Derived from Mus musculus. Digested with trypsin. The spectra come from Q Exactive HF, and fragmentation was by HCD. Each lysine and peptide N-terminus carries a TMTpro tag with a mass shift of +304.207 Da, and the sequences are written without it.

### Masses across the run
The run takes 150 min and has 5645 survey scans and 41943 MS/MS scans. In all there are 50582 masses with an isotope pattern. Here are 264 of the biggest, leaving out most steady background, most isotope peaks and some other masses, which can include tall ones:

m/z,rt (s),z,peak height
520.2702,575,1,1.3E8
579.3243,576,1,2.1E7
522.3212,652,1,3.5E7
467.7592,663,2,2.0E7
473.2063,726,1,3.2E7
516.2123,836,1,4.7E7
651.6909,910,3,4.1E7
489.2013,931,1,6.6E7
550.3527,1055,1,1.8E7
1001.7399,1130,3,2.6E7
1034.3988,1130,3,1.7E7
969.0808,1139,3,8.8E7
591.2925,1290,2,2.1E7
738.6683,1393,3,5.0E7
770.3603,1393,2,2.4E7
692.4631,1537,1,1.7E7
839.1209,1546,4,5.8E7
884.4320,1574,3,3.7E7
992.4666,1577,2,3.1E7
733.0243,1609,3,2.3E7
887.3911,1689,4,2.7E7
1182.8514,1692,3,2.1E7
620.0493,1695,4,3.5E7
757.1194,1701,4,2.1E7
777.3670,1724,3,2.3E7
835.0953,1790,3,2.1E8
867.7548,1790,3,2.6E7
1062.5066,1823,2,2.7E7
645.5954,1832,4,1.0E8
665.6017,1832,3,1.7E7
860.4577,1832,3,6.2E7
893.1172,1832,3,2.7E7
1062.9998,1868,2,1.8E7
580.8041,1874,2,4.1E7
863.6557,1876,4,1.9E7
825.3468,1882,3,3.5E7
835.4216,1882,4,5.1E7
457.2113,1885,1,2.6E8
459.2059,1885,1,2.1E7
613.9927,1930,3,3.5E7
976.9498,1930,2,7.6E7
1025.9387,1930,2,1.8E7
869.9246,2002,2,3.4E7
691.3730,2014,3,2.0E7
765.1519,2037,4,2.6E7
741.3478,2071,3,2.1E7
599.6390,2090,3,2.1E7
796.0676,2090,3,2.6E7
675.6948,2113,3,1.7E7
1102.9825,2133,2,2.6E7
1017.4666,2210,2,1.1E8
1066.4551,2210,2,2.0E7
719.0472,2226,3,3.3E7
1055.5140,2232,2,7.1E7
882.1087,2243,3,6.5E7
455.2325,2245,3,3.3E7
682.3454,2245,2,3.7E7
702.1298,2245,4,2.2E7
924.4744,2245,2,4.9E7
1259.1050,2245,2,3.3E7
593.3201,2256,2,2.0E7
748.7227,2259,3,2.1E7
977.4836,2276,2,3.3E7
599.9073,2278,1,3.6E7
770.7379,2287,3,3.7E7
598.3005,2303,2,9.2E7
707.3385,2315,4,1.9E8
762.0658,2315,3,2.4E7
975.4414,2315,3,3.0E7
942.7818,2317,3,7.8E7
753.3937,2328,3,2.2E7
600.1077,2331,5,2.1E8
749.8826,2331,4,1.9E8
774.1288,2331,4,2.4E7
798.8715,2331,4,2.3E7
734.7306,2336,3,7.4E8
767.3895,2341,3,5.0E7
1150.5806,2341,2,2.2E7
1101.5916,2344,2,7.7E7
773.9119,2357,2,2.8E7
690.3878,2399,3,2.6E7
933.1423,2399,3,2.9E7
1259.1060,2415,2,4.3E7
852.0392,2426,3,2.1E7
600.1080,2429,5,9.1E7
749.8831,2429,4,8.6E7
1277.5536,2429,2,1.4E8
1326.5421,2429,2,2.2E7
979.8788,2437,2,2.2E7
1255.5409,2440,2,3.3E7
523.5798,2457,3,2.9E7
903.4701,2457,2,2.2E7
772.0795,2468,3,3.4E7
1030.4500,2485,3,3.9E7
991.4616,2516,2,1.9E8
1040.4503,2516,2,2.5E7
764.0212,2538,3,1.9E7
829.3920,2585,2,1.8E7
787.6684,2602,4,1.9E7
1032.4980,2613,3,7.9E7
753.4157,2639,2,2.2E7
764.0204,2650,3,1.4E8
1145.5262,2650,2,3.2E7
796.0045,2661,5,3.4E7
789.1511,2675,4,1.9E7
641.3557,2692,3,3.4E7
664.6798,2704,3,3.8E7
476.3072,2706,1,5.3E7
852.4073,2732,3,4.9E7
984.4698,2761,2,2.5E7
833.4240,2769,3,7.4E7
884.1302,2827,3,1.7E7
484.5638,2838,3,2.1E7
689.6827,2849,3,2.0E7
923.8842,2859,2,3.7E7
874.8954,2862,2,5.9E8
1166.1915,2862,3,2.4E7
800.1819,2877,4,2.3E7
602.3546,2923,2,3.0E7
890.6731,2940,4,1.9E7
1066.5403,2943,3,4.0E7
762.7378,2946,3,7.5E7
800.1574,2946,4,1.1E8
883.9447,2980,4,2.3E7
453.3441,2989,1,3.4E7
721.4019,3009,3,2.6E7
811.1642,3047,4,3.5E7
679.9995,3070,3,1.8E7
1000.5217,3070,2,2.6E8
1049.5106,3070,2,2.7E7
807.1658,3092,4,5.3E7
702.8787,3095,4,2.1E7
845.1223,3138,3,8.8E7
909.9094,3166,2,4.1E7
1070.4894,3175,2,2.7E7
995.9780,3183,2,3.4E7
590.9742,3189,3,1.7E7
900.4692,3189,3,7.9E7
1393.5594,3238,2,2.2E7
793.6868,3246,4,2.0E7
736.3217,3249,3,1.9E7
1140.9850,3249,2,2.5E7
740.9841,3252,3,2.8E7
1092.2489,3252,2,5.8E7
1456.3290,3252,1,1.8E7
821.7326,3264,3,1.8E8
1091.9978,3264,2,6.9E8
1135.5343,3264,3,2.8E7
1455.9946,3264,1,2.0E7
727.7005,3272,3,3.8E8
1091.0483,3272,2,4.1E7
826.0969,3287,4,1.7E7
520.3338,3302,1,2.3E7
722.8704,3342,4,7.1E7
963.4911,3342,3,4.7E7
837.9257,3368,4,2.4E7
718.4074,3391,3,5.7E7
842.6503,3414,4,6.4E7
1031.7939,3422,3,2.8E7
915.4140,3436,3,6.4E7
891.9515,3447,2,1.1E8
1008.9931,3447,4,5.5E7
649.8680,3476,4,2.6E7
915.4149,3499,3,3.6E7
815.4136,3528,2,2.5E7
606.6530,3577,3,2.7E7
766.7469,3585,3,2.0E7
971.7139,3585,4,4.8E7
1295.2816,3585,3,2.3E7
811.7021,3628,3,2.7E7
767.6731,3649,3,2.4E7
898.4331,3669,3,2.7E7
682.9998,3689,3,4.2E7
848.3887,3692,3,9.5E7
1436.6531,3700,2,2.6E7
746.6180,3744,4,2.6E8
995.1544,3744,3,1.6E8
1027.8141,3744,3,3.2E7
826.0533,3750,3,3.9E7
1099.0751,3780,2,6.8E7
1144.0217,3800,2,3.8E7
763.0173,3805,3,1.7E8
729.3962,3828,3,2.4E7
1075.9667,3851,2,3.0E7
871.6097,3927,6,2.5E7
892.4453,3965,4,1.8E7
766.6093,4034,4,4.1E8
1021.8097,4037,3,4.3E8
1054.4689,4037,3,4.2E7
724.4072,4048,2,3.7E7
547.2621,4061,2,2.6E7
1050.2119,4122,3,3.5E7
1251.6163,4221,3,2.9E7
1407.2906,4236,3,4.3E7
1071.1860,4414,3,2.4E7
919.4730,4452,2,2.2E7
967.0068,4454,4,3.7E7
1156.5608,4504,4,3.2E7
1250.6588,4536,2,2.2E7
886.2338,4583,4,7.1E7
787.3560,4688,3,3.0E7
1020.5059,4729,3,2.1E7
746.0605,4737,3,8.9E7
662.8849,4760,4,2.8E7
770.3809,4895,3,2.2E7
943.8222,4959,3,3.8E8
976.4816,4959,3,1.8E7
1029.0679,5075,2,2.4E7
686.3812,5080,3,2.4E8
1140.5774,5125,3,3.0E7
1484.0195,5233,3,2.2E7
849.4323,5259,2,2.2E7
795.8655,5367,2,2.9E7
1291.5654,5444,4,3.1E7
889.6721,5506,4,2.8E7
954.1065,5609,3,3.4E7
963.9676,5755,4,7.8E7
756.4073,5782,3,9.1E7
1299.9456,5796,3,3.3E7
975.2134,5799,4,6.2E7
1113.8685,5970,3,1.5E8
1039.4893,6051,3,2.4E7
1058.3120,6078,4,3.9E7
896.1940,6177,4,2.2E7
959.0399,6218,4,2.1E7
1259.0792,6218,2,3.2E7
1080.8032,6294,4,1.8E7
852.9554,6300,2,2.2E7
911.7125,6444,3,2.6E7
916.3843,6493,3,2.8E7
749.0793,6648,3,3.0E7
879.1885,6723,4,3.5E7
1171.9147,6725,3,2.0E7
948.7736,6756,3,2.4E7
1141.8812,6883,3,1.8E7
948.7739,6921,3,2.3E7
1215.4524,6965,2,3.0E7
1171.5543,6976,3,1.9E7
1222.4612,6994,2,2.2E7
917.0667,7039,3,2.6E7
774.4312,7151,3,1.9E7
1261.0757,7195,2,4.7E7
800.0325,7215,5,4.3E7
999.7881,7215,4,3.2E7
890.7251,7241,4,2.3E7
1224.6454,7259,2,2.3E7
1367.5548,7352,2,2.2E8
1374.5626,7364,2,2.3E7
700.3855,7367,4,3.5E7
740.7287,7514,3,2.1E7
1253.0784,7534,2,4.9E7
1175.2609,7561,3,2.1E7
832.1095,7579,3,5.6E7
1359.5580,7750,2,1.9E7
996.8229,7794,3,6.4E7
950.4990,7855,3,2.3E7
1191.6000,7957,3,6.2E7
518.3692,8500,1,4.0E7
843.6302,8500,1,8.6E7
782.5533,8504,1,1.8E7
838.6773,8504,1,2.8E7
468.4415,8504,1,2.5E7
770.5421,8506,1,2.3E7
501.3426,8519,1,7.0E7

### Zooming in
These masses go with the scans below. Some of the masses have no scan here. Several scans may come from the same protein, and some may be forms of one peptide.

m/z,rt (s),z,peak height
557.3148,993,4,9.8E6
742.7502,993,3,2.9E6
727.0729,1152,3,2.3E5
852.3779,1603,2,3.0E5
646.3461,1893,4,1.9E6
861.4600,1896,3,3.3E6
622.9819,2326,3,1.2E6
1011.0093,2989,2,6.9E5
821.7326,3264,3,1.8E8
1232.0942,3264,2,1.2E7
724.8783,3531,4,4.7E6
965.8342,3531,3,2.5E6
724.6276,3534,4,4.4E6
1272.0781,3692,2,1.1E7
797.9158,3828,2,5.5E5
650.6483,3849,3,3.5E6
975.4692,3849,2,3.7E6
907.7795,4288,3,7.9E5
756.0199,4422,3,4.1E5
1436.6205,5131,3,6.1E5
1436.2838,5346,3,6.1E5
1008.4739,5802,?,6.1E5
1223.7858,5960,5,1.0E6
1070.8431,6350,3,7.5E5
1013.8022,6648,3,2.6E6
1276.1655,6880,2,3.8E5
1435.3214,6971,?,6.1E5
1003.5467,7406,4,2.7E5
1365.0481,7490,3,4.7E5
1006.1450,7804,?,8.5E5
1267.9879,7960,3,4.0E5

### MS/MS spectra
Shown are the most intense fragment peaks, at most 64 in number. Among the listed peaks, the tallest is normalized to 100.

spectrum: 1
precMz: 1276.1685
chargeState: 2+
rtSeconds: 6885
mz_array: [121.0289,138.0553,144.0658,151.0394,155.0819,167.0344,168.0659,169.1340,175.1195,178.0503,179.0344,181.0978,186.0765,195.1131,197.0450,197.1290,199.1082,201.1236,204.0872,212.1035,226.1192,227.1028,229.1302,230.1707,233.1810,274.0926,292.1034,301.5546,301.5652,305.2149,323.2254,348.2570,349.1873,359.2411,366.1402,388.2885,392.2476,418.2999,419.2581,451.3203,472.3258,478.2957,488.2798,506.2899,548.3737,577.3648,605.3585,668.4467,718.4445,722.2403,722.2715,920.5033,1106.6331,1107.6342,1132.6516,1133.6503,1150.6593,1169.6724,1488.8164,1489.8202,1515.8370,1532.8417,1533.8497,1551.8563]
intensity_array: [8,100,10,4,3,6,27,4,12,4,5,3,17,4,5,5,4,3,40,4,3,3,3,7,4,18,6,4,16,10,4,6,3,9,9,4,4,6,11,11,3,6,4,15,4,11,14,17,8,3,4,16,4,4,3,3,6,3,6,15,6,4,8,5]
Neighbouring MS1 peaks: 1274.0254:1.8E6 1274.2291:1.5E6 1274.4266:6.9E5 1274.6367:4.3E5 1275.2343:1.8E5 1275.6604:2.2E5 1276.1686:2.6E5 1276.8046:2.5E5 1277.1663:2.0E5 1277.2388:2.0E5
Identified fragments:
175.1195,y1
229.1302,y2-NH3
305.2149,tag ion
359.2411,y3
419.2581,b1
472.3258,y4
478.2957,a2
488.2798,b2-H2O
506.2899,b2
577.3648,a3
605.3585,b3
668.4467,y6
718.4445,b4
920.5033,b6
1150.6593,y11-H3PO4
1532.8417,y15-H3PO4
1533.8497,y15-H3PO4 iso1
Likeliest peptide: NSVLSDPGLDSPQTS[Phospho]PVILAR as its M+1 isotope (confidence 65%) / NSVLSDPGLDS[Phospho]PQTSPVILAR as its M+1 isotope (confidence 30%)
The doubt is over which residue is modified.

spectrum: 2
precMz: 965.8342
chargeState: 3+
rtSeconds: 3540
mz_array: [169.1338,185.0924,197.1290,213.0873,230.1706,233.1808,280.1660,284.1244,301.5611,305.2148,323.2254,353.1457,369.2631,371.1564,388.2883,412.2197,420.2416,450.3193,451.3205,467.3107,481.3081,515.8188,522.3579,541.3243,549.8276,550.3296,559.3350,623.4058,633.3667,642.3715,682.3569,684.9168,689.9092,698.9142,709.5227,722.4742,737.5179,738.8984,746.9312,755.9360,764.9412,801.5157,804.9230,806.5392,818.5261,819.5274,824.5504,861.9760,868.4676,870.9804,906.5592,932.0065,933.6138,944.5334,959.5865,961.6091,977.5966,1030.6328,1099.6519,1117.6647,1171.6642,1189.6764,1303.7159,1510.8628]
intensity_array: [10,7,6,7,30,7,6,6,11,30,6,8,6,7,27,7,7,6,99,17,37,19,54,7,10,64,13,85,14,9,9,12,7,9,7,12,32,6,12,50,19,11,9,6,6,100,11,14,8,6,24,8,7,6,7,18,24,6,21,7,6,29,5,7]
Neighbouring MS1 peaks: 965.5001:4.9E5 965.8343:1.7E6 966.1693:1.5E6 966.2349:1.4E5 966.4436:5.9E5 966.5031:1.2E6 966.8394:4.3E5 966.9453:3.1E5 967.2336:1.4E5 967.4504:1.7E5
Identified fragments:
169.1338,internal-PV-CO
185.0924,internal-SP
197.1290,internal-PV
213.0873,internal-PD
284.1244,internal-PDA
305.2148,tag ion
369.2631,b1++
371.1564,internal-PDAS
451.3205,y1
481.3081,b3++
515.8188,b4-H3PO4++
522.3579,y2
559.3350,b5-H3PO4++
623.4058,y3
709.5227,a1
722.4742,y4
737.5179,b1
801.5157,y5-H2O
804.9230,b9-H3PO4++
806.5392,b2-H2O
819.5274,y5
824.5504,b2
906.5592,y6
933.6138,a3
959.5865,y7-H2O
961.6091,b3
977.5966,y7
1030.6328,b4-H3PO4
1117.6647,b5-H3PO4
1171.6642,y9-H2O
1189.6764,y9
1303.7159,y10
Likeliest peptide: KSHS[Phospho]SPS[Phospho]LNPDASPVTAK (confidence 90%) / KSHSS[Phospho]PS[Phospho]LNPDASPVTAK (confidence 10%)
The doubt is over which residue is modified.

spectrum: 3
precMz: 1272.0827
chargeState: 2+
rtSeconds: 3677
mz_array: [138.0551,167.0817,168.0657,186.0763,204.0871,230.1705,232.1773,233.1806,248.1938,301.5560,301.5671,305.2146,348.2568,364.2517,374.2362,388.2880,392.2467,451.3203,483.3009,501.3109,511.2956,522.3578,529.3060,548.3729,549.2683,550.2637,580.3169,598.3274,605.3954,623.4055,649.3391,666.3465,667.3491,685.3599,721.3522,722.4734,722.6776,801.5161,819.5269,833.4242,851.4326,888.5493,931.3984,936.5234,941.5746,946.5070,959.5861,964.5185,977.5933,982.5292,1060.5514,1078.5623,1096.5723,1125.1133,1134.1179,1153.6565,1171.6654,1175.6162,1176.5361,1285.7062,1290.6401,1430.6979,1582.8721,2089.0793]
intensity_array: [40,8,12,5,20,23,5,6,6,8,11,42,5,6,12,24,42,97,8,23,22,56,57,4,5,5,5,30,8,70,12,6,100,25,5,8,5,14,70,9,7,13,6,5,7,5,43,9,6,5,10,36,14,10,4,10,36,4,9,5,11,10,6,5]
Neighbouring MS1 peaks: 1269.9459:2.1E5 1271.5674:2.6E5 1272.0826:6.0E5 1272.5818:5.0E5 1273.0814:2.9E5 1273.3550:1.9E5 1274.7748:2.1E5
Relative to scan 2, the neutral mass is about 352.33 Da lighter. The peaks in common include scan 2's y1, y2, y3, y4 and y5.
Identified fragments:
305.2146,tag ion
364.2517,a1
392.2467,b1
451.3203,y1
501.3109,a2
511.2956,b2-H2O
522.3578,y2
529.3060,b2
598.3274,b3-H2O
605.3954,y3-H2O
623.4055,y3
685.3599,b4-H3PO4
722.4734,y4
801.5161,y5-H2O
819.5269,y5
888.5493,y6-H3PO4
959.5861,y7-H3PO4
1171.6654,y9-H3PO4
1176.5361,b8-H3PO4
1285.7062,y10-H3PO4
Likeliest peptide: SHSS[Phospho]PS[Phospho]LNPDAS[Phospho]PVTAK (confidence 50%) / SHS[Phospho]SPS[Phospho]LNPDAS[Phospho]PVTAK (confidence 30%) / SHS[Phospho]S[Phospho]PSLNPDAS[Phospho]PVTAK (confidence 15%)
The doubt is over which residue is modified.

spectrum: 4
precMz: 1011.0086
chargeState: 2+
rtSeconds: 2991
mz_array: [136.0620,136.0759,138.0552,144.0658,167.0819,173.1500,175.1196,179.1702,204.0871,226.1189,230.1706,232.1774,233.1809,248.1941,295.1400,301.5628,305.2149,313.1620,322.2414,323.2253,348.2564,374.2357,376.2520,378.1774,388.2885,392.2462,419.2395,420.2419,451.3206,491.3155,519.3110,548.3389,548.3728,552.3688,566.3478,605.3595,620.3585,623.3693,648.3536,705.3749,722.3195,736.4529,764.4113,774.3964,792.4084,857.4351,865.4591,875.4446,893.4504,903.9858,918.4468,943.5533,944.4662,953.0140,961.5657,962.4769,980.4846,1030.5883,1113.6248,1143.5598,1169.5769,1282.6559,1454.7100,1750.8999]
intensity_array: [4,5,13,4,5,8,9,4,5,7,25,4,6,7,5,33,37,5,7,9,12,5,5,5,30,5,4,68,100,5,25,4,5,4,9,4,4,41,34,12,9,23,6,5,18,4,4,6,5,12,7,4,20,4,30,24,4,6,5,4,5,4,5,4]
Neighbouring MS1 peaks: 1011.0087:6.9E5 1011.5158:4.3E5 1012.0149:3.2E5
Identified fragments:
226.1189,internal-PQ
305.2149,tag ion
392.2462,a1
420.2419,b1
451.3206,y1
491.3155,a2
519.3110,b2
548.3389,y2-H2O
566.3478,y2
605.3595,y3-H2O
620.3585,a3
623.3693,y3
648.3536,b3
705.3749,b4
736.4529,y4
764.4113,a5
774.3964,b5-H2O
792.4084,b5
865.4591,a6
875.4446,b6-H2O
893.4504,b6
943.5533,y6-H2O
961.5657,y6
962.4769,b7-H3PO4
1030.5883,y7-H3PO4
Likeliest peptide: DVEGSTS[Phospho]PQIGDK (confidence 99%)

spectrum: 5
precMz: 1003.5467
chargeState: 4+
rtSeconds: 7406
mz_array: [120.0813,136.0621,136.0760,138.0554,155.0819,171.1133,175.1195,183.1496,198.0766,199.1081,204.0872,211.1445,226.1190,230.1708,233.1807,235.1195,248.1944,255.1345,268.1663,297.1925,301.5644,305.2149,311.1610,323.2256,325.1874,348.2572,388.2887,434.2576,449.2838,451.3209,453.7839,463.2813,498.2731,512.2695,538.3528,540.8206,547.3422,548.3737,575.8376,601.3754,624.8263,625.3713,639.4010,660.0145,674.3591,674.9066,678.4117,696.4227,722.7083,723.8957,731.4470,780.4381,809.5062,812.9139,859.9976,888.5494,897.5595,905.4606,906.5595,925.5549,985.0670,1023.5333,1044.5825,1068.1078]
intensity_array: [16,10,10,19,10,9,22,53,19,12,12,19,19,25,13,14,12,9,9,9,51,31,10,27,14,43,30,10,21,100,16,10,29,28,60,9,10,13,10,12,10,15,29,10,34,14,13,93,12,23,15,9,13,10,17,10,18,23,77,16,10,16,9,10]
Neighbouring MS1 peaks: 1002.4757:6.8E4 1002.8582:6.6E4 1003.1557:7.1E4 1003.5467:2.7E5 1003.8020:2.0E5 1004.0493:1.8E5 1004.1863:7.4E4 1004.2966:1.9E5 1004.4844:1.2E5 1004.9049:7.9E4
Identified fragments:
155.0819,internal-GP
171.1133,internal-AV
183.1496,internal-LP-CO
199.1081,internal-PT
211.1445,internal-LP
226.1190,internal-AGP
235.1195,internal-HP
268.1663,internal-PLG
305.2149,tag ion
325.1874,internal-AGPV
451.3209,y1
453.7839,y6++
463.2813,b7-H3PO4++
512.2695,b7++
538.3528,y2
575.8376,b10-H3PO4++
601.3754,b3-H3PO4
624.8263,b10++
625.3713,b11-H3PO4++
639.4010,y3
674.3591,b11++
674.9066,b12-H3PO4++
678.4117,y4-H2O
696.4227,y4
723.8957,b12++
731.4470,b13-H3PO4++
780.4381,b13++
809.5062,y5
859.9976,b16-H3PO4++
888.5494,y6-H2O
906.5595,y6
925.5549,b7-H3PO4
985.0670,b18-H3PO4++
1023.5333,b7
Likeliest peptide: RAS[Phospho]AGPVPGAVVIAEGLHPSLPSPTGNSTPLGTSK (confidence 90%)

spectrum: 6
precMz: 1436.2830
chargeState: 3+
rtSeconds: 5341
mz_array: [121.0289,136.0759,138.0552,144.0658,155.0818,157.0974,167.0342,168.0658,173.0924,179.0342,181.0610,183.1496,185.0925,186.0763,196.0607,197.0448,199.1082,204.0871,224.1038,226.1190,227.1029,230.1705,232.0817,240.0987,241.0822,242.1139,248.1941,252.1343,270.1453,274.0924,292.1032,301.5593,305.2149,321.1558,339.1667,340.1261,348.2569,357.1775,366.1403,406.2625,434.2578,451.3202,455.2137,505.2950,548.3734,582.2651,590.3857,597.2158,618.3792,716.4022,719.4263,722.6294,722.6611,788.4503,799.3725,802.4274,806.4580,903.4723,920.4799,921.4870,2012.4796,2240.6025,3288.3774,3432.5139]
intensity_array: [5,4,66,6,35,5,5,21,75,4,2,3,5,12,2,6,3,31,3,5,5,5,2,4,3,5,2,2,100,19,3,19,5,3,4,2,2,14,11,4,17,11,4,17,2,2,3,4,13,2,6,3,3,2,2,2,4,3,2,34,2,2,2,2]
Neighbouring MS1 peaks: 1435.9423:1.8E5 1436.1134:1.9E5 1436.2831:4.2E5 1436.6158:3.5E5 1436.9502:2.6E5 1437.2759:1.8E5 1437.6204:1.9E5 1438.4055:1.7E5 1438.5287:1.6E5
Identified fragments:
136.0759,immonium Y
155.0818,y2-H2O
157.0974,internal-SP-CO
173.0924,y2
185.0925,internal-SP
199.1082,internal-PE-CO
224.1038,internal-SPG-H2O
226.1190,internal-PQ
227.1029,internal-PE
242.1139,internal-SPG
252.1343,y3-H2O
270.1453,y3
305.2149,tag ion
339.1667,y4-H2O
357.1775,y4
406.2625,a1
434.2578,b1
455.2137,internal-PLED
505.2950,b2
582.2651,internal-PQNNQ
590.3857,a3
618.3792,b3
719.4263,b4
788.4503,b5-H2O
806.4580,b5
903.4723,b6-H2O
921.4870,b6
Likeliest peptide: EALTSDPQNNQEQGSYPEEGSDT[Phospho]PLEDSATDTASSPGP as its M+1 isotope (confidence 25%) / EALTSDPQNNQEQGSYPEEGSDTPLEDS[Phospho]ATDTASSPGP as its M+1 isotope (confidence 10%) / EALTSDPQNNQEQGSYPEEGS[Phospho]DTPLEDSATDTASSPGP as its M+1 isotope (confidence 5%) / EALTSDPQNNQEQGSYPEEGSDTPLEDSATDT[Phospho]ASSPGP as its M+1 isotope (confidence 5%)
The doubt is over which residue is modified.

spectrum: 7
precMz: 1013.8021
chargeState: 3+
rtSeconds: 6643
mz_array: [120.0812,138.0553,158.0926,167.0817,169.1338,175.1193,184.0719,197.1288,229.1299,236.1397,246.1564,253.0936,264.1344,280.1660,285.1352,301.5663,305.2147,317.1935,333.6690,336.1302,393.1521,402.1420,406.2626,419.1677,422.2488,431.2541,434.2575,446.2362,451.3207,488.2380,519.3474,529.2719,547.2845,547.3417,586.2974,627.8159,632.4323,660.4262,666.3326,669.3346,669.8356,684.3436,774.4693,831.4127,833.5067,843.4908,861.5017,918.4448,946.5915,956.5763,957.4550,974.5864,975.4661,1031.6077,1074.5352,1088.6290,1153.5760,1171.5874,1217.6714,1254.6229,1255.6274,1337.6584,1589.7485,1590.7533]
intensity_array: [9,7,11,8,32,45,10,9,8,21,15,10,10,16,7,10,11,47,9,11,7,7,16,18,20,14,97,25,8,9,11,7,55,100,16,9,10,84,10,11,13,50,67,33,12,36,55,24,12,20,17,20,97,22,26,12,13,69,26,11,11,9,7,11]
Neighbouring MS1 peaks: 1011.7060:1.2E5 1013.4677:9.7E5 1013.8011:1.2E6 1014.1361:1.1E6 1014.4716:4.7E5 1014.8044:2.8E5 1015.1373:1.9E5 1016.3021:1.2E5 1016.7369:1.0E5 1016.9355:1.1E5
Identified fragments:
120.0812,immonium F
158.0926,y1-NH3
169.1338,internal-PV-CO
175.1193,y1
197.1288,internal-PV
229.1299,y2-NH3
246.1564,y2
285.1352,internal-FH
305.2147,tag ion
317.1935,y3
333.6690,y6-H2O++
406.2626,a1
434.2575,b1
446.2362,y4
488.2380,y9++
519.3474,a2
529.2719,y5-H2O
547.2845,y5
547.3417,b2
586.2974,y11++
627.8159,y12-H3PO4++
632.4323,a3
660.4262,b3
666.3326,y6-H2O
684.3436,y6
774.4693,b4
831.4127,y7
833.5067,a5
843.4908,b5-H2O
861.5017,b5
918.4448,y8
946.5915,a6
956.5763,b6-H2O
957.4550,y9-H2O
974.5864,b6
975.4661,y9
1031.6077,b7
1074.5352,y10
1088.6290,b8
1153.5760,y11-H2O
1171.5874,y11
1217.6714,b9
1254.6229,y12-H3PO4
1255.6274,y12-H3PO4 iso1
Likeliest peptide: ELLNSLGGESSGGT[Phospho]T[Phospho]PVGSFHTEAAR as its M+1 isotope (confidence 40%) / ELLNSLGGESS[Phospho]GGTT[Phospho]PVGSFHTEAAR as its M+1 isotope (confidence 35%) / ELLNSLGGES[Phospho]SGGTT[Phospho]PVGSFHTEAAR as its M+1 isotope (confidence 25%)
The doubt is over which residue is modified.

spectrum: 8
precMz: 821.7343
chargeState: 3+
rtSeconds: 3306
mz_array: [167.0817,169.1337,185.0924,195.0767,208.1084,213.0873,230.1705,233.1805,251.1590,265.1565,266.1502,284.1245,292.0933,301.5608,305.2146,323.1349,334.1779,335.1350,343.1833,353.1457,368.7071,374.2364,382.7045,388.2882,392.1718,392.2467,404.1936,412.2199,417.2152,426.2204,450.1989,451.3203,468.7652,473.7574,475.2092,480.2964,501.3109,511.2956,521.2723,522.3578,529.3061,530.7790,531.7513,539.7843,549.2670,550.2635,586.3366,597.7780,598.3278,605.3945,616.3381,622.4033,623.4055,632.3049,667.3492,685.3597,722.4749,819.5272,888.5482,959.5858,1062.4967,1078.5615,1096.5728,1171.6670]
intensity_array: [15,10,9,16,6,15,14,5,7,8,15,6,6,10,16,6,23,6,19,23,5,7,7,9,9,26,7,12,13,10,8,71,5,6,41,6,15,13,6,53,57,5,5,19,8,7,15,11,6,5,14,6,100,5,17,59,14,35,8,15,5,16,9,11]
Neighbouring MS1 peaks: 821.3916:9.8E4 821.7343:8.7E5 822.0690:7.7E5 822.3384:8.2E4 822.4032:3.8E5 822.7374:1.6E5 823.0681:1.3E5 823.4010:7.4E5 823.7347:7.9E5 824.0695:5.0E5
Against scan 2, this peptide measures about 432.30 Da lighter. The peaks in common include that scan's y1, y2, y3, y4 and y5. Shifted by that mass, divided by the ion's charge: that scan's b2 to 392.2467 (b1 here), b3 to 529.3061 (b2 here), b3++ to 265.1565 (b2++ here).
Identified fragments:
167.0817,internal-PS-H2O
185.0924,internal-PS
213.0873,internal-PD
265.1565,b2++
284.1245,internal-PDA
305.2146,tag ion
343.1833,b4-H3PO4++
392.1718,b4++
392.2467,b1
412.2199,internal-PSLN
451.3203,y1
475.2092,b6-H2O++
480.2964,y7-H3PO4++
501.3109,a2
511.2956,b2-H2O
522.3578,y2
529.3061,b2
531.7513,b7-H2O++
586.3366,y9-H3PO4++
597.7780,b8++
598.3278,b3-H2O
605.3945,y3-H2O
616.3381,b3
623.4055,y3
685.3597,b4-H3PO4
722.4749,y4
819.5272,y5
888.5482,y6-H3PO4
959.5858,y7-H3PO4
1062.4967,b7-H2O
1096.5728,b8-H3PO4
1171.6670,y9-H3PO4
Likeliest peptide: SHSS[Phospho]PSLNPDAS[Phospho]PVTAK (confidence 98%)

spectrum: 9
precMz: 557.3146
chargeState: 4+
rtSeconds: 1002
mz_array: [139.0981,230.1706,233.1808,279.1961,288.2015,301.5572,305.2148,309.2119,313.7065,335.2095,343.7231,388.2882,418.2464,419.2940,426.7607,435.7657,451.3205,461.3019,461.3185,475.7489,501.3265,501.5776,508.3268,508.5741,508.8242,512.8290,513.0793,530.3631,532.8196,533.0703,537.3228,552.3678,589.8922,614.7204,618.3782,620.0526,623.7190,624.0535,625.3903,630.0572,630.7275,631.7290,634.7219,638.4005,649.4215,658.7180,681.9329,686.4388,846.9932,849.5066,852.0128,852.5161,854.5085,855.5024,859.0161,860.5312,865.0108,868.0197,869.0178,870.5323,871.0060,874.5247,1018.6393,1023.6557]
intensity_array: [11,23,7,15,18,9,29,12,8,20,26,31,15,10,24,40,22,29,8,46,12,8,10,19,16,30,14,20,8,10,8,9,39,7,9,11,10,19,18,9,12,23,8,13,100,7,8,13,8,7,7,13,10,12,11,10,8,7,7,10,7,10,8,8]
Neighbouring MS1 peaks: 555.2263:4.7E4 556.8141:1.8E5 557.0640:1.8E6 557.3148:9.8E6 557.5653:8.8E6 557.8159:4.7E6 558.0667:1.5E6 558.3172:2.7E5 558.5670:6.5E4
Identified fragments:
305.2148,tag ion
309.2119,b2++
343.7231,b3-H3PO4++
451.3205,y1
461.3185,b1
475.7489,b5-H3PO4++
532.8196,precursor-H3PO4++++
533.0703,precursor-H3PO4++++ iso1
552.3678,y2
589.8922,y5++
649.4215,y3
686.4388,b3-H3PO4
Likeliest peptide: RRS[Phospho]PS[Phospho]PKPTK (confidence 99%)

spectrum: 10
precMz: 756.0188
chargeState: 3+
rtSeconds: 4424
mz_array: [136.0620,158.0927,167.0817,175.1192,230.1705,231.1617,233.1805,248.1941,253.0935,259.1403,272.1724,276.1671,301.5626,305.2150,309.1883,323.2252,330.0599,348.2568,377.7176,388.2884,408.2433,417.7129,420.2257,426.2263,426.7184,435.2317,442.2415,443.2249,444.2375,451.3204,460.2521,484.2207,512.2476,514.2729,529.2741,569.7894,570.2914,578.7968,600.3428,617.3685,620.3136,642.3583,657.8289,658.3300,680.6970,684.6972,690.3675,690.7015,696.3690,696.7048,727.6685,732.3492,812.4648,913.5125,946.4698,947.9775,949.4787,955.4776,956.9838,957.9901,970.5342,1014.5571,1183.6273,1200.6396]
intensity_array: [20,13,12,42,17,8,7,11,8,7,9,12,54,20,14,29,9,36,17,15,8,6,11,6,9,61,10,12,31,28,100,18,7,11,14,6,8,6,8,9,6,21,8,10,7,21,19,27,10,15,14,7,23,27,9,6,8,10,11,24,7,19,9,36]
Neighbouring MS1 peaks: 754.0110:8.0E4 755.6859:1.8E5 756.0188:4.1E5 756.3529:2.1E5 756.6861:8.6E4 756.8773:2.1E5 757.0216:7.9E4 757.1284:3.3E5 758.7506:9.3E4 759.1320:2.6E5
Identified fragments:
158.0927,y1-NH3
175.1192,y1
231.1617,b1++
253.0935,internal-HD
259.1403,y2-NH3
276.1671,y2
305.2150,tag ion
309.1883,b3-H3PO4++
377.7176,b4-H3PO4++
435.2317,b5-H3PO4++
442.2415,y4-H2O
443.2249,y4-NH3
460.2521,y4
484.2207,b5++
529.2741,y5-H3PO4
578.7968,b7-H3PO4++
617.3685,b3-H3PO4
642.3583,y6-H3PO4
657.8289,b9-H3PO4++
658.3300,b9-H3PO4++ iso1
812.4648,y8-H3PO4
913.5125,y9-H3PO4
1014.5571,y10-H3PO4
1200.6396,y11-H3PO4
Likeliest peptide: RSS[Phospho]HDWTTGLLS[Phospho]PSTR as its M+1 isotope (confidence 55%) / RS[Phospho]SHDWTTGLLS[Phospho]PSTR as its M+1 isotope (confidence 35%)
The doubt is over which residue is modified.

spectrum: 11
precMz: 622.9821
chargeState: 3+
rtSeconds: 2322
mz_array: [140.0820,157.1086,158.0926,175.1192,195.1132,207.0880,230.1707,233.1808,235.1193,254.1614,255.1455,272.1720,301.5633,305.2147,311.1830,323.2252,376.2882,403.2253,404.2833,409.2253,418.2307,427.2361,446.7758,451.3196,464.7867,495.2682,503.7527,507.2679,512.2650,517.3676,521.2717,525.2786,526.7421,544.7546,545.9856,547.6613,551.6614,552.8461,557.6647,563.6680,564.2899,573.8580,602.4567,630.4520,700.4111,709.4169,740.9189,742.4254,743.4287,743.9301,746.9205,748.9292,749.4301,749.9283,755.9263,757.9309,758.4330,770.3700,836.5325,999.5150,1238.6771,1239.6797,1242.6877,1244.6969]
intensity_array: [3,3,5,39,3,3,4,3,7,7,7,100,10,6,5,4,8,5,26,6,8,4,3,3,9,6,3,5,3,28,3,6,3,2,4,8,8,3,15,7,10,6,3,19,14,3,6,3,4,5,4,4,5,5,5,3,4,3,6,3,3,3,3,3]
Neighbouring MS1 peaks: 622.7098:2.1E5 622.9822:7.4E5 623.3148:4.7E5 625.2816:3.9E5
Identified fragments:
157.1086,y1-H2O
158.0926,y1-NH3
175.1192,y1
254.1614,y2-H2O
255.1455,y2-NH3
272.1720,y2
305.2147,tag ion
311.1830,internal-PGR
376.2882,a1
404.2833,b1
418.2307,y8-H3PO4++
495.2682,internal-PGRPS
517.3676,b2
525.2786,y5-H3PO4
573.8580,b8-H3PO4++
602.4567,a3
630.4520,b3
836.5325,b5-H3PO4
Likeliest peptide: VLLHS[Phospho]PGRPSS[Phospho]PR (confidence 95%)

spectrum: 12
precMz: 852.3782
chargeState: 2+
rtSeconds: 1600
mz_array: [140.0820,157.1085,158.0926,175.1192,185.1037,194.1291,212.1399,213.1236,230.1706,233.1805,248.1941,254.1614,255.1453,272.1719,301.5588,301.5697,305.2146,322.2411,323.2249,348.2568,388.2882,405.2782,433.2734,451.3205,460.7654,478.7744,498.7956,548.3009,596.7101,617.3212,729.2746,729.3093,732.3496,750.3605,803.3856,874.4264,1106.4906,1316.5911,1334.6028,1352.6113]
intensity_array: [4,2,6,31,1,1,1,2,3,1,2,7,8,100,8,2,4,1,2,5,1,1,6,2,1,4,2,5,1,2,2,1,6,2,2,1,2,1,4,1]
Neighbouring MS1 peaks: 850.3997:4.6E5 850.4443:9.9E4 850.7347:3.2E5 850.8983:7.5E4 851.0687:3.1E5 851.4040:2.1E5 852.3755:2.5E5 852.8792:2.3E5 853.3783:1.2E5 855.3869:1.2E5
Identified fragments:
157.1085,y1-H2O
158.0926,y1-NH3
175.1192,y1
254.1614,y2-H2O
255.1453,y2-NH3
272.1719,y2
305.2146,tag ion
405.2782,a1
433.2734,b1
548.3009,b2
617.3212,b3-H3PO4
732.3496,b4-H3PO4
803.3856,y7
874.4264,y8
1106.4906,b8-H3PO4
1334.6028,b10-H3PO4
Likeliest peptide: QDS[Phospho]DASSELDPR (confidence 95%)

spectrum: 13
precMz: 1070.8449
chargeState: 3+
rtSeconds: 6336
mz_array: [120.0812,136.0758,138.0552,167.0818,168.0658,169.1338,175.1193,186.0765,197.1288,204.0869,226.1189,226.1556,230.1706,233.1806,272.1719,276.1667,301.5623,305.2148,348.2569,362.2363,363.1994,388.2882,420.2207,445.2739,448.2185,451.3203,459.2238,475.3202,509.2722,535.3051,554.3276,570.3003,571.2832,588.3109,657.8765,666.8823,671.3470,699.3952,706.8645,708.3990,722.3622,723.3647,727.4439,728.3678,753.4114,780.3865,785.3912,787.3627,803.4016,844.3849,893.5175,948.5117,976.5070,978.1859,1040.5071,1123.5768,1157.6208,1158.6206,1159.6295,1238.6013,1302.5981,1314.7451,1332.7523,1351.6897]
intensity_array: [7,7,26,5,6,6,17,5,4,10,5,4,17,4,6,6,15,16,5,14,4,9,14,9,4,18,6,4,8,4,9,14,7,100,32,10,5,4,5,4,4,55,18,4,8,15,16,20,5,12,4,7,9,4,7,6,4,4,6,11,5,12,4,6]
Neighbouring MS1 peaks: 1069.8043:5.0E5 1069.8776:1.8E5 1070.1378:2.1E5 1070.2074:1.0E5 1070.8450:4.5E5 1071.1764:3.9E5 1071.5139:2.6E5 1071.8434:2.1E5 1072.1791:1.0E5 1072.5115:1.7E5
Identified fragments:
120.0812,immonium F
136.0758,immonium Y
169.1338,internal-PV-CO
175.1193,y1
197.1288,internal-PV
226.1189,internal-PAG
276.1667,y2
305.2148,tag ion
362.2363,b1
363.1994,y3
420.2207,y4
445.2739,b2-CH4SO
459.2238,internal-PVFD
509.2722,b2
570.3003,y6-H2O
571.2832,y6-NH3
588.3109,y6
657.8765,y11-H3PO4++
671.3470,y7-H3PO4
706.8645,y11++
708.3990,y12-H3PO4++
723.3647,b4-CH4SO
728.3678,y8-H3PO4
780.3865,b5-CH4SO
785.3912,y9-H3PO4
787.3627,b4
844.3849,b5
976.5070,b7-CH4SO
1040.5071,b7
1123.5768,b8-CH4SO
1238.6013,b9-CH4SO
1302.5981,b9
1314.7451,y11-H3PO4
1351.6897,b10-CH4SO
Likeliest peptide: GM[Oxidation]YDGPVFDLT[Phospho]TTPKGGT[Phospho]PAGSTR (confidence 35%) / GM[Oxidation]YDGPVFDLTTT[Phospho]PKGGT[Phospho]PAGSTR (confidence 35%) / GM[Oxidation]YDGPVFDLTT[Phospho]TPKGGT[Phospho]PAGSTR (confidence 30%)
The doubt is over which residue is modified.

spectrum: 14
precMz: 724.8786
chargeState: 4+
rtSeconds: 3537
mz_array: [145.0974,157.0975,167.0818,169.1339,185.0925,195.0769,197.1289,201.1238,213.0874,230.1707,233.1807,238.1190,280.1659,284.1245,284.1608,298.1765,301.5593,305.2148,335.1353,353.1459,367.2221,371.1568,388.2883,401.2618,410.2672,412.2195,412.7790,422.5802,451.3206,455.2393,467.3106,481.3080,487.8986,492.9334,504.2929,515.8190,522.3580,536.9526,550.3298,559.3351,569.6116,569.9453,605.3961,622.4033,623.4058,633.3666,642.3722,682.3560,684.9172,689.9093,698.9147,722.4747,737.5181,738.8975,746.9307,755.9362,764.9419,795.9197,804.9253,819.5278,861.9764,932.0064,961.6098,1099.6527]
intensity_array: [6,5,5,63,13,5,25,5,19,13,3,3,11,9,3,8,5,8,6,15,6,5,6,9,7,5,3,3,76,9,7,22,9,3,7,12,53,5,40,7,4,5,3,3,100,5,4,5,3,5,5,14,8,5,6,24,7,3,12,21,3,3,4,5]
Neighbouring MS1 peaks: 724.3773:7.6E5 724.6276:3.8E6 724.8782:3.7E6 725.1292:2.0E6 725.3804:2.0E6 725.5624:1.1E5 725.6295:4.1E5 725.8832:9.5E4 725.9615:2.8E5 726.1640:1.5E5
Identified fragments:
157.0975,internal-SP-CO
167.0818,internal-SP-H2O
169.1339,internal-PV-CO
185.0925,internal-SP
197.1289,internal-PV
201.1238,internal-SL
213.0874,internal-PD
280.1659,internal-PSL-H2O
284.1245,internal-PDA
298.1765,internal-PSL
305.2148,tag ion
401.2618,y5-H2O++
410.2672,y5++
412.2195,internal-PSLN
412.7790,b2++
451.3206,y1
481.3080,b3++
515.8190,b4-H3PO4++
522.3580,y2
559.3351,b5-H3PO4++
605.3961,y3-H2O
623.4058,y3
722.4747,y4
737.5181,b1
764.9419,b9-H3PO4++
804.9253,b9-H2O++
819.5278,y5
961.6098,b3
Likeliest peptide: KSHS[Phospho]SPSLNPDAS[Phospho]PVTAK as its M+1 isotope (confidence 50%) / KSHS[Phospho]SPS[Phospho]LNPDASPVTAK as its M+1 isotope (confidence 20%) / KSHSS[Phospho]PSLNPDAS[Phospho]PVTAK as its M+1 isotope (confidence 15%) / KSHSS[Phospho]PS[Phospho]LNPDASPVTAK as its M+1 isotope (confidence 5%)
The doubt is over which residue is modified.

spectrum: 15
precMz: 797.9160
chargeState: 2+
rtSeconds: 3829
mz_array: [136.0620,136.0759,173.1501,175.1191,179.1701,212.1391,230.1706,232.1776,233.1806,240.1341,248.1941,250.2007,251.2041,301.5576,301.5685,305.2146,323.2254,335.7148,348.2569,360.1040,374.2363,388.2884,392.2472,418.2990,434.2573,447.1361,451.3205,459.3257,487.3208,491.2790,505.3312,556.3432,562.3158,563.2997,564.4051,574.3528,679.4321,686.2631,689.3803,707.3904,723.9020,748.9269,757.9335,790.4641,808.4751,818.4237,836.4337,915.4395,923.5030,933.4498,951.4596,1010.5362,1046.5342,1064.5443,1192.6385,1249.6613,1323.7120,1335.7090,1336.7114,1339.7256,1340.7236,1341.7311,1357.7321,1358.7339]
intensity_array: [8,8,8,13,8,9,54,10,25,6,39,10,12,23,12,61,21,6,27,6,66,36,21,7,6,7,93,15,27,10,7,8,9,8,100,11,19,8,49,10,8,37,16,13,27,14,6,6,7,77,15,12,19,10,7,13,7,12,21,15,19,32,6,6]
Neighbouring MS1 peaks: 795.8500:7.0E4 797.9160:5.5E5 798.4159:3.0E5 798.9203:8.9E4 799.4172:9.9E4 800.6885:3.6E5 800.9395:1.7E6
Identified fragments:
305.2146,tag ion
360.1040,internal-DED
392.2472,b1
451.3205,y1
487.3208,b2-H2O
505.3312,b2
564.4051,y2
574.3528,b3-H3PO4
679.4321,y3
689.3803,b4-H3PO4
748.9269,precursor-H3PO4++
790.4641,y4-H2O
808.4751,y4
818.4237,b5-H3PO4
923.5030,y5
933.4498,b6-H3PO4
1046.5342,b7-H3PO4
Likeliest peptide: SLS[Phospho]DEDLK (confidence 70%) / S[Phospho]LSDEDLK (confidence 30%)
The doubt is over which residue is modified.

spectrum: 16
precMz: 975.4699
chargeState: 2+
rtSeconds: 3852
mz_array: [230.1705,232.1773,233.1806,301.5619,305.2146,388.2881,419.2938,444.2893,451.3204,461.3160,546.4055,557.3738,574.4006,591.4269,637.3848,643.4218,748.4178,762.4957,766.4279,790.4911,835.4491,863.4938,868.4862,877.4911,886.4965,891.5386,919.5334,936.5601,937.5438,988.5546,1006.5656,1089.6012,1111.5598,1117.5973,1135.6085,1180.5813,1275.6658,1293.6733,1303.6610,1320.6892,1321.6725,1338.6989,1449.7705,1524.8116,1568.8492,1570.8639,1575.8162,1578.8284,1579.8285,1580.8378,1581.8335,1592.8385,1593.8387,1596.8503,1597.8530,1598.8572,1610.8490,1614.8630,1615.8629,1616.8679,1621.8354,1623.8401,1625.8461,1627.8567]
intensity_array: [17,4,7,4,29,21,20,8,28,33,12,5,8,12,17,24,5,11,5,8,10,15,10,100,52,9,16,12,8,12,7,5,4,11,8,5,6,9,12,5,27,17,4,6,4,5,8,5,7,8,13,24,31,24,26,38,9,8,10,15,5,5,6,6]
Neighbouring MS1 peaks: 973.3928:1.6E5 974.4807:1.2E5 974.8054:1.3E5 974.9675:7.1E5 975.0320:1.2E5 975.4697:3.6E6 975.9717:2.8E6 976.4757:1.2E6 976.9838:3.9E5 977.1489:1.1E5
Identified fragments:
305.2146,tag ion
451.3204,y1
461.3160,b1
546.4055,a2
557.3738,b2-NH3
574.4006,b2
637.3848,y3
643.4218,b3-H3PO4
748.4178,y4-H2O
766.4279,y4
790.4911,b4-H3PO4
835.4491,y5-H3PO4
919.5334,b5-H3PO4
1111.5598,y7-H3PO4
Likeliest peptide: RLS[Phospho]FES[Phospho]EGEK (confidence 99%)

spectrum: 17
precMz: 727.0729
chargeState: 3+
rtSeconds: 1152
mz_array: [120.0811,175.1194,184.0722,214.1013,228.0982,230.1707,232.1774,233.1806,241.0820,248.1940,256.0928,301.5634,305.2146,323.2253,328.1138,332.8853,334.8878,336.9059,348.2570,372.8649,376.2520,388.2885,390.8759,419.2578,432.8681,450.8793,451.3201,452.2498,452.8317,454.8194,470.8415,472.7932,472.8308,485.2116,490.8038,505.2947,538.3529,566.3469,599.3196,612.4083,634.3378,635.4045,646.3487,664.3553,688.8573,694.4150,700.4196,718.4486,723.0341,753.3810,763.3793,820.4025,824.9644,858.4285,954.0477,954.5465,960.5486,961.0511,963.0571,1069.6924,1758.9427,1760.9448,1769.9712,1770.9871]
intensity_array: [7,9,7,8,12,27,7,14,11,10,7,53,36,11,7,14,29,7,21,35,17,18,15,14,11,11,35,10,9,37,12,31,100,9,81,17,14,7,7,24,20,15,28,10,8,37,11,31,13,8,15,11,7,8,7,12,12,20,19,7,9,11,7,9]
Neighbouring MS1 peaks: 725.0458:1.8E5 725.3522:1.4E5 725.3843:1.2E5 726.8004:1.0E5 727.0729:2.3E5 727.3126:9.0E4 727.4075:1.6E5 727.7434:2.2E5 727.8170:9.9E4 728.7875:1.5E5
Identified fragments:
305.2146,tag ion
419.2578,b1
451.3201,y1
538.3529,y2
612.4083,y5++
635.4045,y3
646.3487,b4-H3PO4
694.4150,precursor-H3PO4+++
718.4486,y7++
858.4285,b6-H3PO4
1760.9448,y10
Likeliest peptide: NTGS[Phospho]PDRKPSK (confidence 75%) / NT[Phospho]GSPDRKPSK (confidence 25%)
The doubt is over which residue is modified.

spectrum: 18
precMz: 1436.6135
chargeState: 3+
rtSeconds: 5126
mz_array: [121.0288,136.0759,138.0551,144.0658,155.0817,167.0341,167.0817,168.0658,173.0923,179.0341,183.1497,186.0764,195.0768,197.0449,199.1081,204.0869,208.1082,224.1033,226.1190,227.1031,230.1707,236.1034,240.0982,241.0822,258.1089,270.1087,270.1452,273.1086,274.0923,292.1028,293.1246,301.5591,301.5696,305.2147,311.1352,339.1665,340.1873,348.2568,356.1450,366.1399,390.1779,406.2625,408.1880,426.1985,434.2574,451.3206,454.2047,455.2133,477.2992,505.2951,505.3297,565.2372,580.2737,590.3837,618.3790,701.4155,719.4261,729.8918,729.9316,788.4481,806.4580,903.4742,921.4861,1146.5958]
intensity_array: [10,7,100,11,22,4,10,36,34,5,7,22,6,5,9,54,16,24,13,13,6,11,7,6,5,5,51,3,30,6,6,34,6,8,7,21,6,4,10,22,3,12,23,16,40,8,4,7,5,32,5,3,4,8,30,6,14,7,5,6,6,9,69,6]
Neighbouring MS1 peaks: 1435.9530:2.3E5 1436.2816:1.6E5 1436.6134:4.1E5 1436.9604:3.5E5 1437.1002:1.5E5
Identified fragments:
136.0759,immonium Y
155.0817,y2-H2O
173.0923,y2
270.1452,y3
305.2147,tag ion
339.1665,y4-H3PO4
340.1873,internal-PLE
356.1450,internal-PEE
406.2625,a1
426.1985,y5-H3PO4
434.2574,b1
454.2047,internal-PQNN
455.2133,internal-PLED
477.2992,a2
505.2951,b2
590.3837,a3
618.3790,b3
701.4155,b4-H2O
719.4261,b4
788.4481,b5-H2O
806.4580,b5
903.4742,b6-H2O
921.4861,b6
1146.5958,b8
Likeliest peptide: EALTSDPQNNQEQGSYPEEGSDTPLEDSATDTASS[Phospho]PGP as its M+2 isotope (confidence 25%) / EALTSDPQNN[Deamidated]QEQGSYPEEGSDTPLEDSATDTASS[Phospho]PGP as its M+1 isotope (confidence 25%) / EALTSDPQN[Deamidated]NQEQGSYPEEGSDTPLEDSATDTASS[Phospho]PGP as its M+1 isotope (confidence 20%) / EALTSDPQNNQEQ[Deamidated]GSYPEEGSDTPLEDSATDTASS[Phospho]PGP as its M+1 isotope (confidence 5%)
Deamidation and a 13C precursor both add about 1 Da.

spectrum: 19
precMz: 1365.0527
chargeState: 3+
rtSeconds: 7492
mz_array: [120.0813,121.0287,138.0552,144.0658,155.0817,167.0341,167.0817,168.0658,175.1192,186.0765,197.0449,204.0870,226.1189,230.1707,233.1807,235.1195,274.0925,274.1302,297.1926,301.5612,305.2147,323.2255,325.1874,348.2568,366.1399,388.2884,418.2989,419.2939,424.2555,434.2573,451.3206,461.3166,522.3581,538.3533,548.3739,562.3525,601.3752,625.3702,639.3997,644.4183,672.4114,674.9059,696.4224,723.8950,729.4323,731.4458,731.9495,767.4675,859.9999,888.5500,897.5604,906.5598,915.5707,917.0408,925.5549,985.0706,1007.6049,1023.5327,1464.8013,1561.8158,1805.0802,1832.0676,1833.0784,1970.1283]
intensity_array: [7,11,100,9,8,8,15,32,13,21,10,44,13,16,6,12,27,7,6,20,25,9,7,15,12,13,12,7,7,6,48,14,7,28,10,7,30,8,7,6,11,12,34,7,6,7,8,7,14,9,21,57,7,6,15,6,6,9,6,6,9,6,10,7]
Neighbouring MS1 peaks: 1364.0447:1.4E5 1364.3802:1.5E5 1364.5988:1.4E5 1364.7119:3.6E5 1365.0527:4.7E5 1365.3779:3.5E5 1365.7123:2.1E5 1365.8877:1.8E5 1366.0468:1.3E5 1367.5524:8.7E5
Identified fragments:
226.1189,internal-AGP
305.2147,tag ion
325.1874,internal-AGPV
424.2555,internal-PGAVV
451.3206,y1
461.3166,b1
538.3533,y2
601.3752,b3-H3PO4
625.3702,b11-H3PO4++
639.3997,y3
672.4114,b4-H3PO4
674.9059,b12-H3PO4++
696.4224,y4
723.8950,b12++
729.4323,b5-H3PO4
731.4458,b13-H3PO4++
731.9495,b13-H3PO4++ iso1
859.9999,b16-H3PO4++
888.5500,y6-H2O
906.5598,y6
925.5549,b7-H3PO4
985.0706,b18-H3PO4++
1007.6049,y7
1023.5327,b7
1832.0676,b17-H3PO4
1833.0784,b17-H3PO4 iso1
Likeliest peptide: RAS[Phospho]AGPVPGAVVIAEGLHPSLPS[Phospho]PTGNSTPLGTSK as its M+2 isotope (confidence 45%) / RAS[Phospho]AGPVPGAVVIAEGLHPSLPSPTGNS[Phospho]TPLGTSK as its M+2 isotope (confidence 20%) / RAS[Phospho]AGPVPGAVVIAEGLHPS[Phospho]LPSPTGNSTPLGTSK as its M+2 isotope (confidence 15%) / RAS[Phospho]AGPVPGAVVIAEGLHPSLPSPT[Phospho]GNSTPLGTSK as its M+2 isotope (confidence 10%)
The doubt is over which residue is modified.

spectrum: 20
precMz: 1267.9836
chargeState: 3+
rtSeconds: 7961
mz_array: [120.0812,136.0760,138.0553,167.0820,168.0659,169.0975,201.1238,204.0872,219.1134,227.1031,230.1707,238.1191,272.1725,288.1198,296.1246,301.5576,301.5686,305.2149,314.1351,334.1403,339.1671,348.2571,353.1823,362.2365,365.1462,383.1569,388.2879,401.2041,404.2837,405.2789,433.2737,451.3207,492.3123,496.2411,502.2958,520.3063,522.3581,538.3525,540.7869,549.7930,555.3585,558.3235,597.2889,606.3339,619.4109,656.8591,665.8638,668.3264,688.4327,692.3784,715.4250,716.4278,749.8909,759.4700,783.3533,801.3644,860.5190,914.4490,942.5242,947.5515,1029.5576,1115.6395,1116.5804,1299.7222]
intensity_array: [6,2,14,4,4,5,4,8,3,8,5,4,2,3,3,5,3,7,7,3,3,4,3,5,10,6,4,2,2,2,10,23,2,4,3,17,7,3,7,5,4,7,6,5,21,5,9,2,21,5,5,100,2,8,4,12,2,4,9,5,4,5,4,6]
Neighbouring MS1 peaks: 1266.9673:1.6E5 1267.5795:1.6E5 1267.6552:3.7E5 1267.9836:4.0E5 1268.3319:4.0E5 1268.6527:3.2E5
Identified fragments:
120.0812,immonium F
169.0975,internal-AP
201.1238,internal-SL
219.1134,internal-AF
227.1031,internal-PE
288.1198,internal-TAD
296.1246,internal-PES-H2O
305.2149,tag ion
314.1351,internal-PES
334.1403,internal-DAF
353.1823,internal-APSP
362.2365,b1
401.2041,internal-LTAD
405.2789,a2
433.2737,b2
451.3207,y1
492.3123,a3
502.2958,b3-H2O
520.3063,b3
522.3581,y2
558.3235,y9-H3PO4++
597.2889,internal-PVPESS
619.4109,y3
688.4327,y4-H3PO4
716.4278,b5
759.4700,y5-H3PO4
860.5190,y6-H3PO4
942.5242,b7
947.5515,y7-H3PO4
1029.5576,b8
1115.6395,y9-H3PO4
1116.5804,b9
1299.7222,y11-H3PO4
Likeliest peptide: GASPVPESSLTADLLSVDAFAAPSPASTAS[Phospho]PAK as its M+1 isotope (confidence 99%)

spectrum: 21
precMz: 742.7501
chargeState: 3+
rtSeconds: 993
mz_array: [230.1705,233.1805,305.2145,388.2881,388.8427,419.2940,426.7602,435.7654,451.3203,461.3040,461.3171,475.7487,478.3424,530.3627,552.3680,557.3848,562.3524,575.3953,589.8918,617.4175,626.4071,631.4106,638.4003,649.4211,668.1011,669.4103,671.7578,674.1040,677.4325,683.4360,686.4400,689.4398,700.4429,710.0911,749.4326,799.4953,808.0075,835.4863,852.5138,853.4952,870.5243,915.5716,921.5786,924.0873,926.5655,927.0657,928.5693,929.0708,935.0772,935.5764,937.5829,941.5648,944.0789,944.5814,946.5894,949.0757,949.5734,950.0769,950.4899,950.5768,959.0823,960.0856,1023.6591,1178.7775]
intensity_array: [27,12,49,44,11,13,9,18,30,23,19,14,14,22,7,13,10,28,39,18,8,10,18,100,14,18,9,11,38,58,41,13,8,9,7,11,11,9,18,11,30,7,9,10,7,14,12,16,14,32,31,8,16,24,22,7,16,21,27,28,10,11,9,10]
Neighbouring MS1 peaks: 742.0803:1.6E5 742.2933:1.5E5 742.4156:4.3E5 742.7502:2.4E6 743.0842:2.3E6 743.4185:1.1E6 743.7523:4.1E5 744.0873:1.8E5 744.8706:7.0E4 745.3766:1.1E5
Same neutral mass as scan 9, at another charge and at about the same time. Shared peaks include that scan's b1, y1, y2, y3 and y5++.
Identified fragments:
305.2145,tag ion
451.3203,y1
461.3171,b1
475.7487,b5-H3PO4++
552.3680,y2
589.8918,y5++
617.4175,b2
631.4106,y3-H2O
649.4211,y3
686.4400,b3-H3PO4
710.0911,precursor-H3PO4+++
950.4899,b5-H3PO4
1178.7775,y5
Likeliest peptide: RRS[Phospho]PS[Phospho]PKPTK (confidence 99%)

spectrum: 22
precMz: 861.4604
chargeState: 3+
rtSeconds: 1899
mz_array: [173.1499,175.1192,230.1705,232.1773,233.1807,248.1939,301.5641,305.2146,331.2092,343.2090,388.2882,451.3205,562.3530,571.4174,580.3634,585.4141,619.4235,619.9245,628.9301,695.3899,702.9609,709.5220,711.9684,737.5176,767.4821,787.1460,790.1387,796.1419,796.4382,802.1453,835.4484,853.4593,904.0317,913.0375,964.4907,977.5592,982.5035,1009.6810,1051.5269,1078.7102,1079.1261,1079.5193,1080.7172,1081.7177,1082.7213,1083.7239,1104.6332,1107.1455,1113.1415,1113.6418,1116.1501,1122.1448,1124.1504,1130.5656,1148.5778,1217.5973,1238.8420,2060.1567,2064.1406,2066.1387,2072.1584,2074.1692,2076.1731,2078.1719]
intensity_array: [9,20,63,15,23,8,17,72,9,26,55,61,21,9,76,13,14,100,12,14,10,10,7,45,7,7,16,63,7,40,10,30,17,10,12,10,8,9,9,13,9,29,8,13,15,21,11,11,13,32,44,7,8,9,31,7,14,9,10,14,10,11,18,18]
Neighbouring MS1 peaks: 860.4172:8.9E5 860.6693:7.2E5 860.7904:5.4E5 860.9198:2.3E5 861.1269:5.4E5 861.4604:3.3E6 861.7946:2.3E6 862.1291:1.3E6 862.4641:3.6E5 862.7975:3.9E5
Identified fragments:
305.2146,tag ion
451.3205,y1
562.3530,y2-H2O
580.3634,y2
585.4141,b2++
619.9245,b3-H3PO4++
695.3899,y3
709.5220,a1
737.5176,b1
796.4382,y4
835.4484,y5-H2O
853.4593,y5
964.4907,y6-H2O
982.5035,y6
1051.5269,y7-H3PO4
1148.5778,y8-H3PO4
1238.8420,b3-H3PO4
Likeliest peptide: KKS[Phospho]PS[Phospho]EGTDEK (confidence 99%)

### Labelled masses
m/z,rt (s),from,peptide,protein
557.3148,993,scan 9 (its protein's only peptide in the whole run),RRS[Phospho]PS[Phospho]PKPTK,Rnps1 (rests on one peptide)
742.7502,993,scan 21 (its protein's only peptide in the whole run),RRS[Phospho]PS[Phospho]PKPTK,Rnps1 (rests on one peptide)
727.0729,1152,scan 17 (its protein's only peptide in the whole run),NTGS[Phospho]PDRKPSK (site uncertain),Baz1b (rests on one peptide)
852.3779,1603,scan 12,QDS[Phospho]DASSELDPR,Kcnh7
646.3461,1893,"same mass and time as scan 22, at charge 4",KKS[Phospho]PS[Phospho]EGTDEK,Psd3
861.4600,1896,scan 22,KKS[Phospho]PS[Phospho]EGTDEK,Psd3
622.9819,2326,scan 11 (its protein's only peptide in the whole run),VLLHS[Phospho]PGRPSS[Phospho]PR,Pdlim2 (rests on one peptide)
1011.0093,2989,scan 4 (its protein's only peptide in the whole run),DVEGSTS[Phospho]PQIGDK,Csde1 (rests on one peptide)
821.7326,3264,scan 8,SHSS[Phospho]PSLNPDAS[Phospho]PVTAK,Psd3
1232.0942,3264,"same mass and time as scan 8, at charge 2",SHSS[Phospho]PSLNPDAS[Phospho]PVTAK,Psd3
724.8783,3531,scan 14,KSHS[Phospho]SPSLNPDAS[Phospho]PVTAK as its M+1 isotope (site uncertain),Psd3
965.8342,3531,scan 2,KSHS[Phospho]SPS[Phospho]LNPDASPVTAK (site uncertain),Psd3
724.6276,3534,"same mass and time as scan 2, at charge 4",KSHS[Phospho]SPS[Phospho]LNPDASPVTAK (site uncertain),Psd3
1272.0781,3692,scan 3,SHSS[Phospho]PS[Phospho]LNPDAS[Phospho]PVTAK (site uncertain),Psd3
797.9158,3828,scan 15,SLS[Phospho]DEDLK (site uncertain),Psd3
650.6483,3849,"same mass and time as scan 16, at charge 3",RLS[Phospho]FES[Phospho]EGEK,Kcnh7
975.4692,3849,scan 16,RLS[Phospho]FES[Phospho]EGEK,Kcnh7
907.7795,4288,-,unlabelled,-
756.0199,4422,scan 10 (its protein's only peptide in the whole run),RSS[Phospho]HDWTTGLLS[Phospho]PSTR as its M+1 isotope (site uncertain),Sphkap (rests on one peptide)
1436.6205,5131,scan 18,EALTSDPQNNQEQGSYPEEGSDTPLEDSATDTASS[Phospho]PGP as its M+2 isotope (only a guess),"Arhgef11, if the peptide is right"
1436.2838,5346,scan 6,EALTSDPQNNQEQGSYPEEGSDT[Phospho]PLEDSATDTASSPGP as its M+1 isotope (only a guess),"Arhgef11, if the peptide is right"
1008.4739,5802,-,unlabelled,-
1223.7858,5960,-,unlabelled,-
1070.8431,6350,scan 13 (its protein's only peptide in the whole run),GM[Oxidation]YDGPVFDLT[Phospho]TTPKGGT[Phospho]PAGSTR (site uncertain),Dpysl3 (rests on one peptide)
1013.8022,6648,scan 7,ELLNSLGGESSGGT[Phospho]T[Phospho]PVGSFHTEAAR as its M+1 isotope (site uncertain),Arhgef11
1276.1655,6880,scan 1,NSVLSDPGLDSPQTS[Phospho]PVILAR as its M+1 isotope (site uncertain),Arhgef11
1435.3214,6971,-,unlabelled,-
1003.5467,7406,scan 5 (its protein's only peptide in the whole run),RAS[Phospho]AGPVPGAVVIAEGLHPSLPSPTGNSTPLGTSK,Tbc1d10b (rests on one peptide)
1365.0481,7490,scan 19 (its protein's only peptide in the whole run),RAS[Phospho]AGPVPGAVVIAEGLHPSLPS[Phospho]PTGNSTPLGTSK as its M+2 isotope (site uncertain),Tbc1d10b (rests on one peptide)
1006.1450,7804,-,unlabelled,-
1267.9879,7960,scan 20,GASPVPESSLTADLLSVDAFAAPSPASTAS[Phospho]PAK as its M+1 isotope,Snap91

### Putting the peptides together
- Scans 1 and 7: 2 peptides of Rho guanine nucleotide exchange factor 11 (Arhgef11, Q68FM7). These scans cover residues 281-301 and 1478-1503 of its 1552 residues. Scans 6 and 18 may belong here too.
- Scans 2, 3, 8, 14, 15 and 22: 4 peptides of PH and SEC7 domain-containing protein 3 (Psd3, Q2PFD7). These scans cover residues 735-745, 825-832 and 997-1014 of its 1037 residues.
- Scans 12 and 16: 2 peptides of Voltage-gated inwardly rectifying potassium channel KCNH7 (Kcnh7, Q9ER47). These scans cover residues 889-898 and 1145-1156 of its 1195 residues.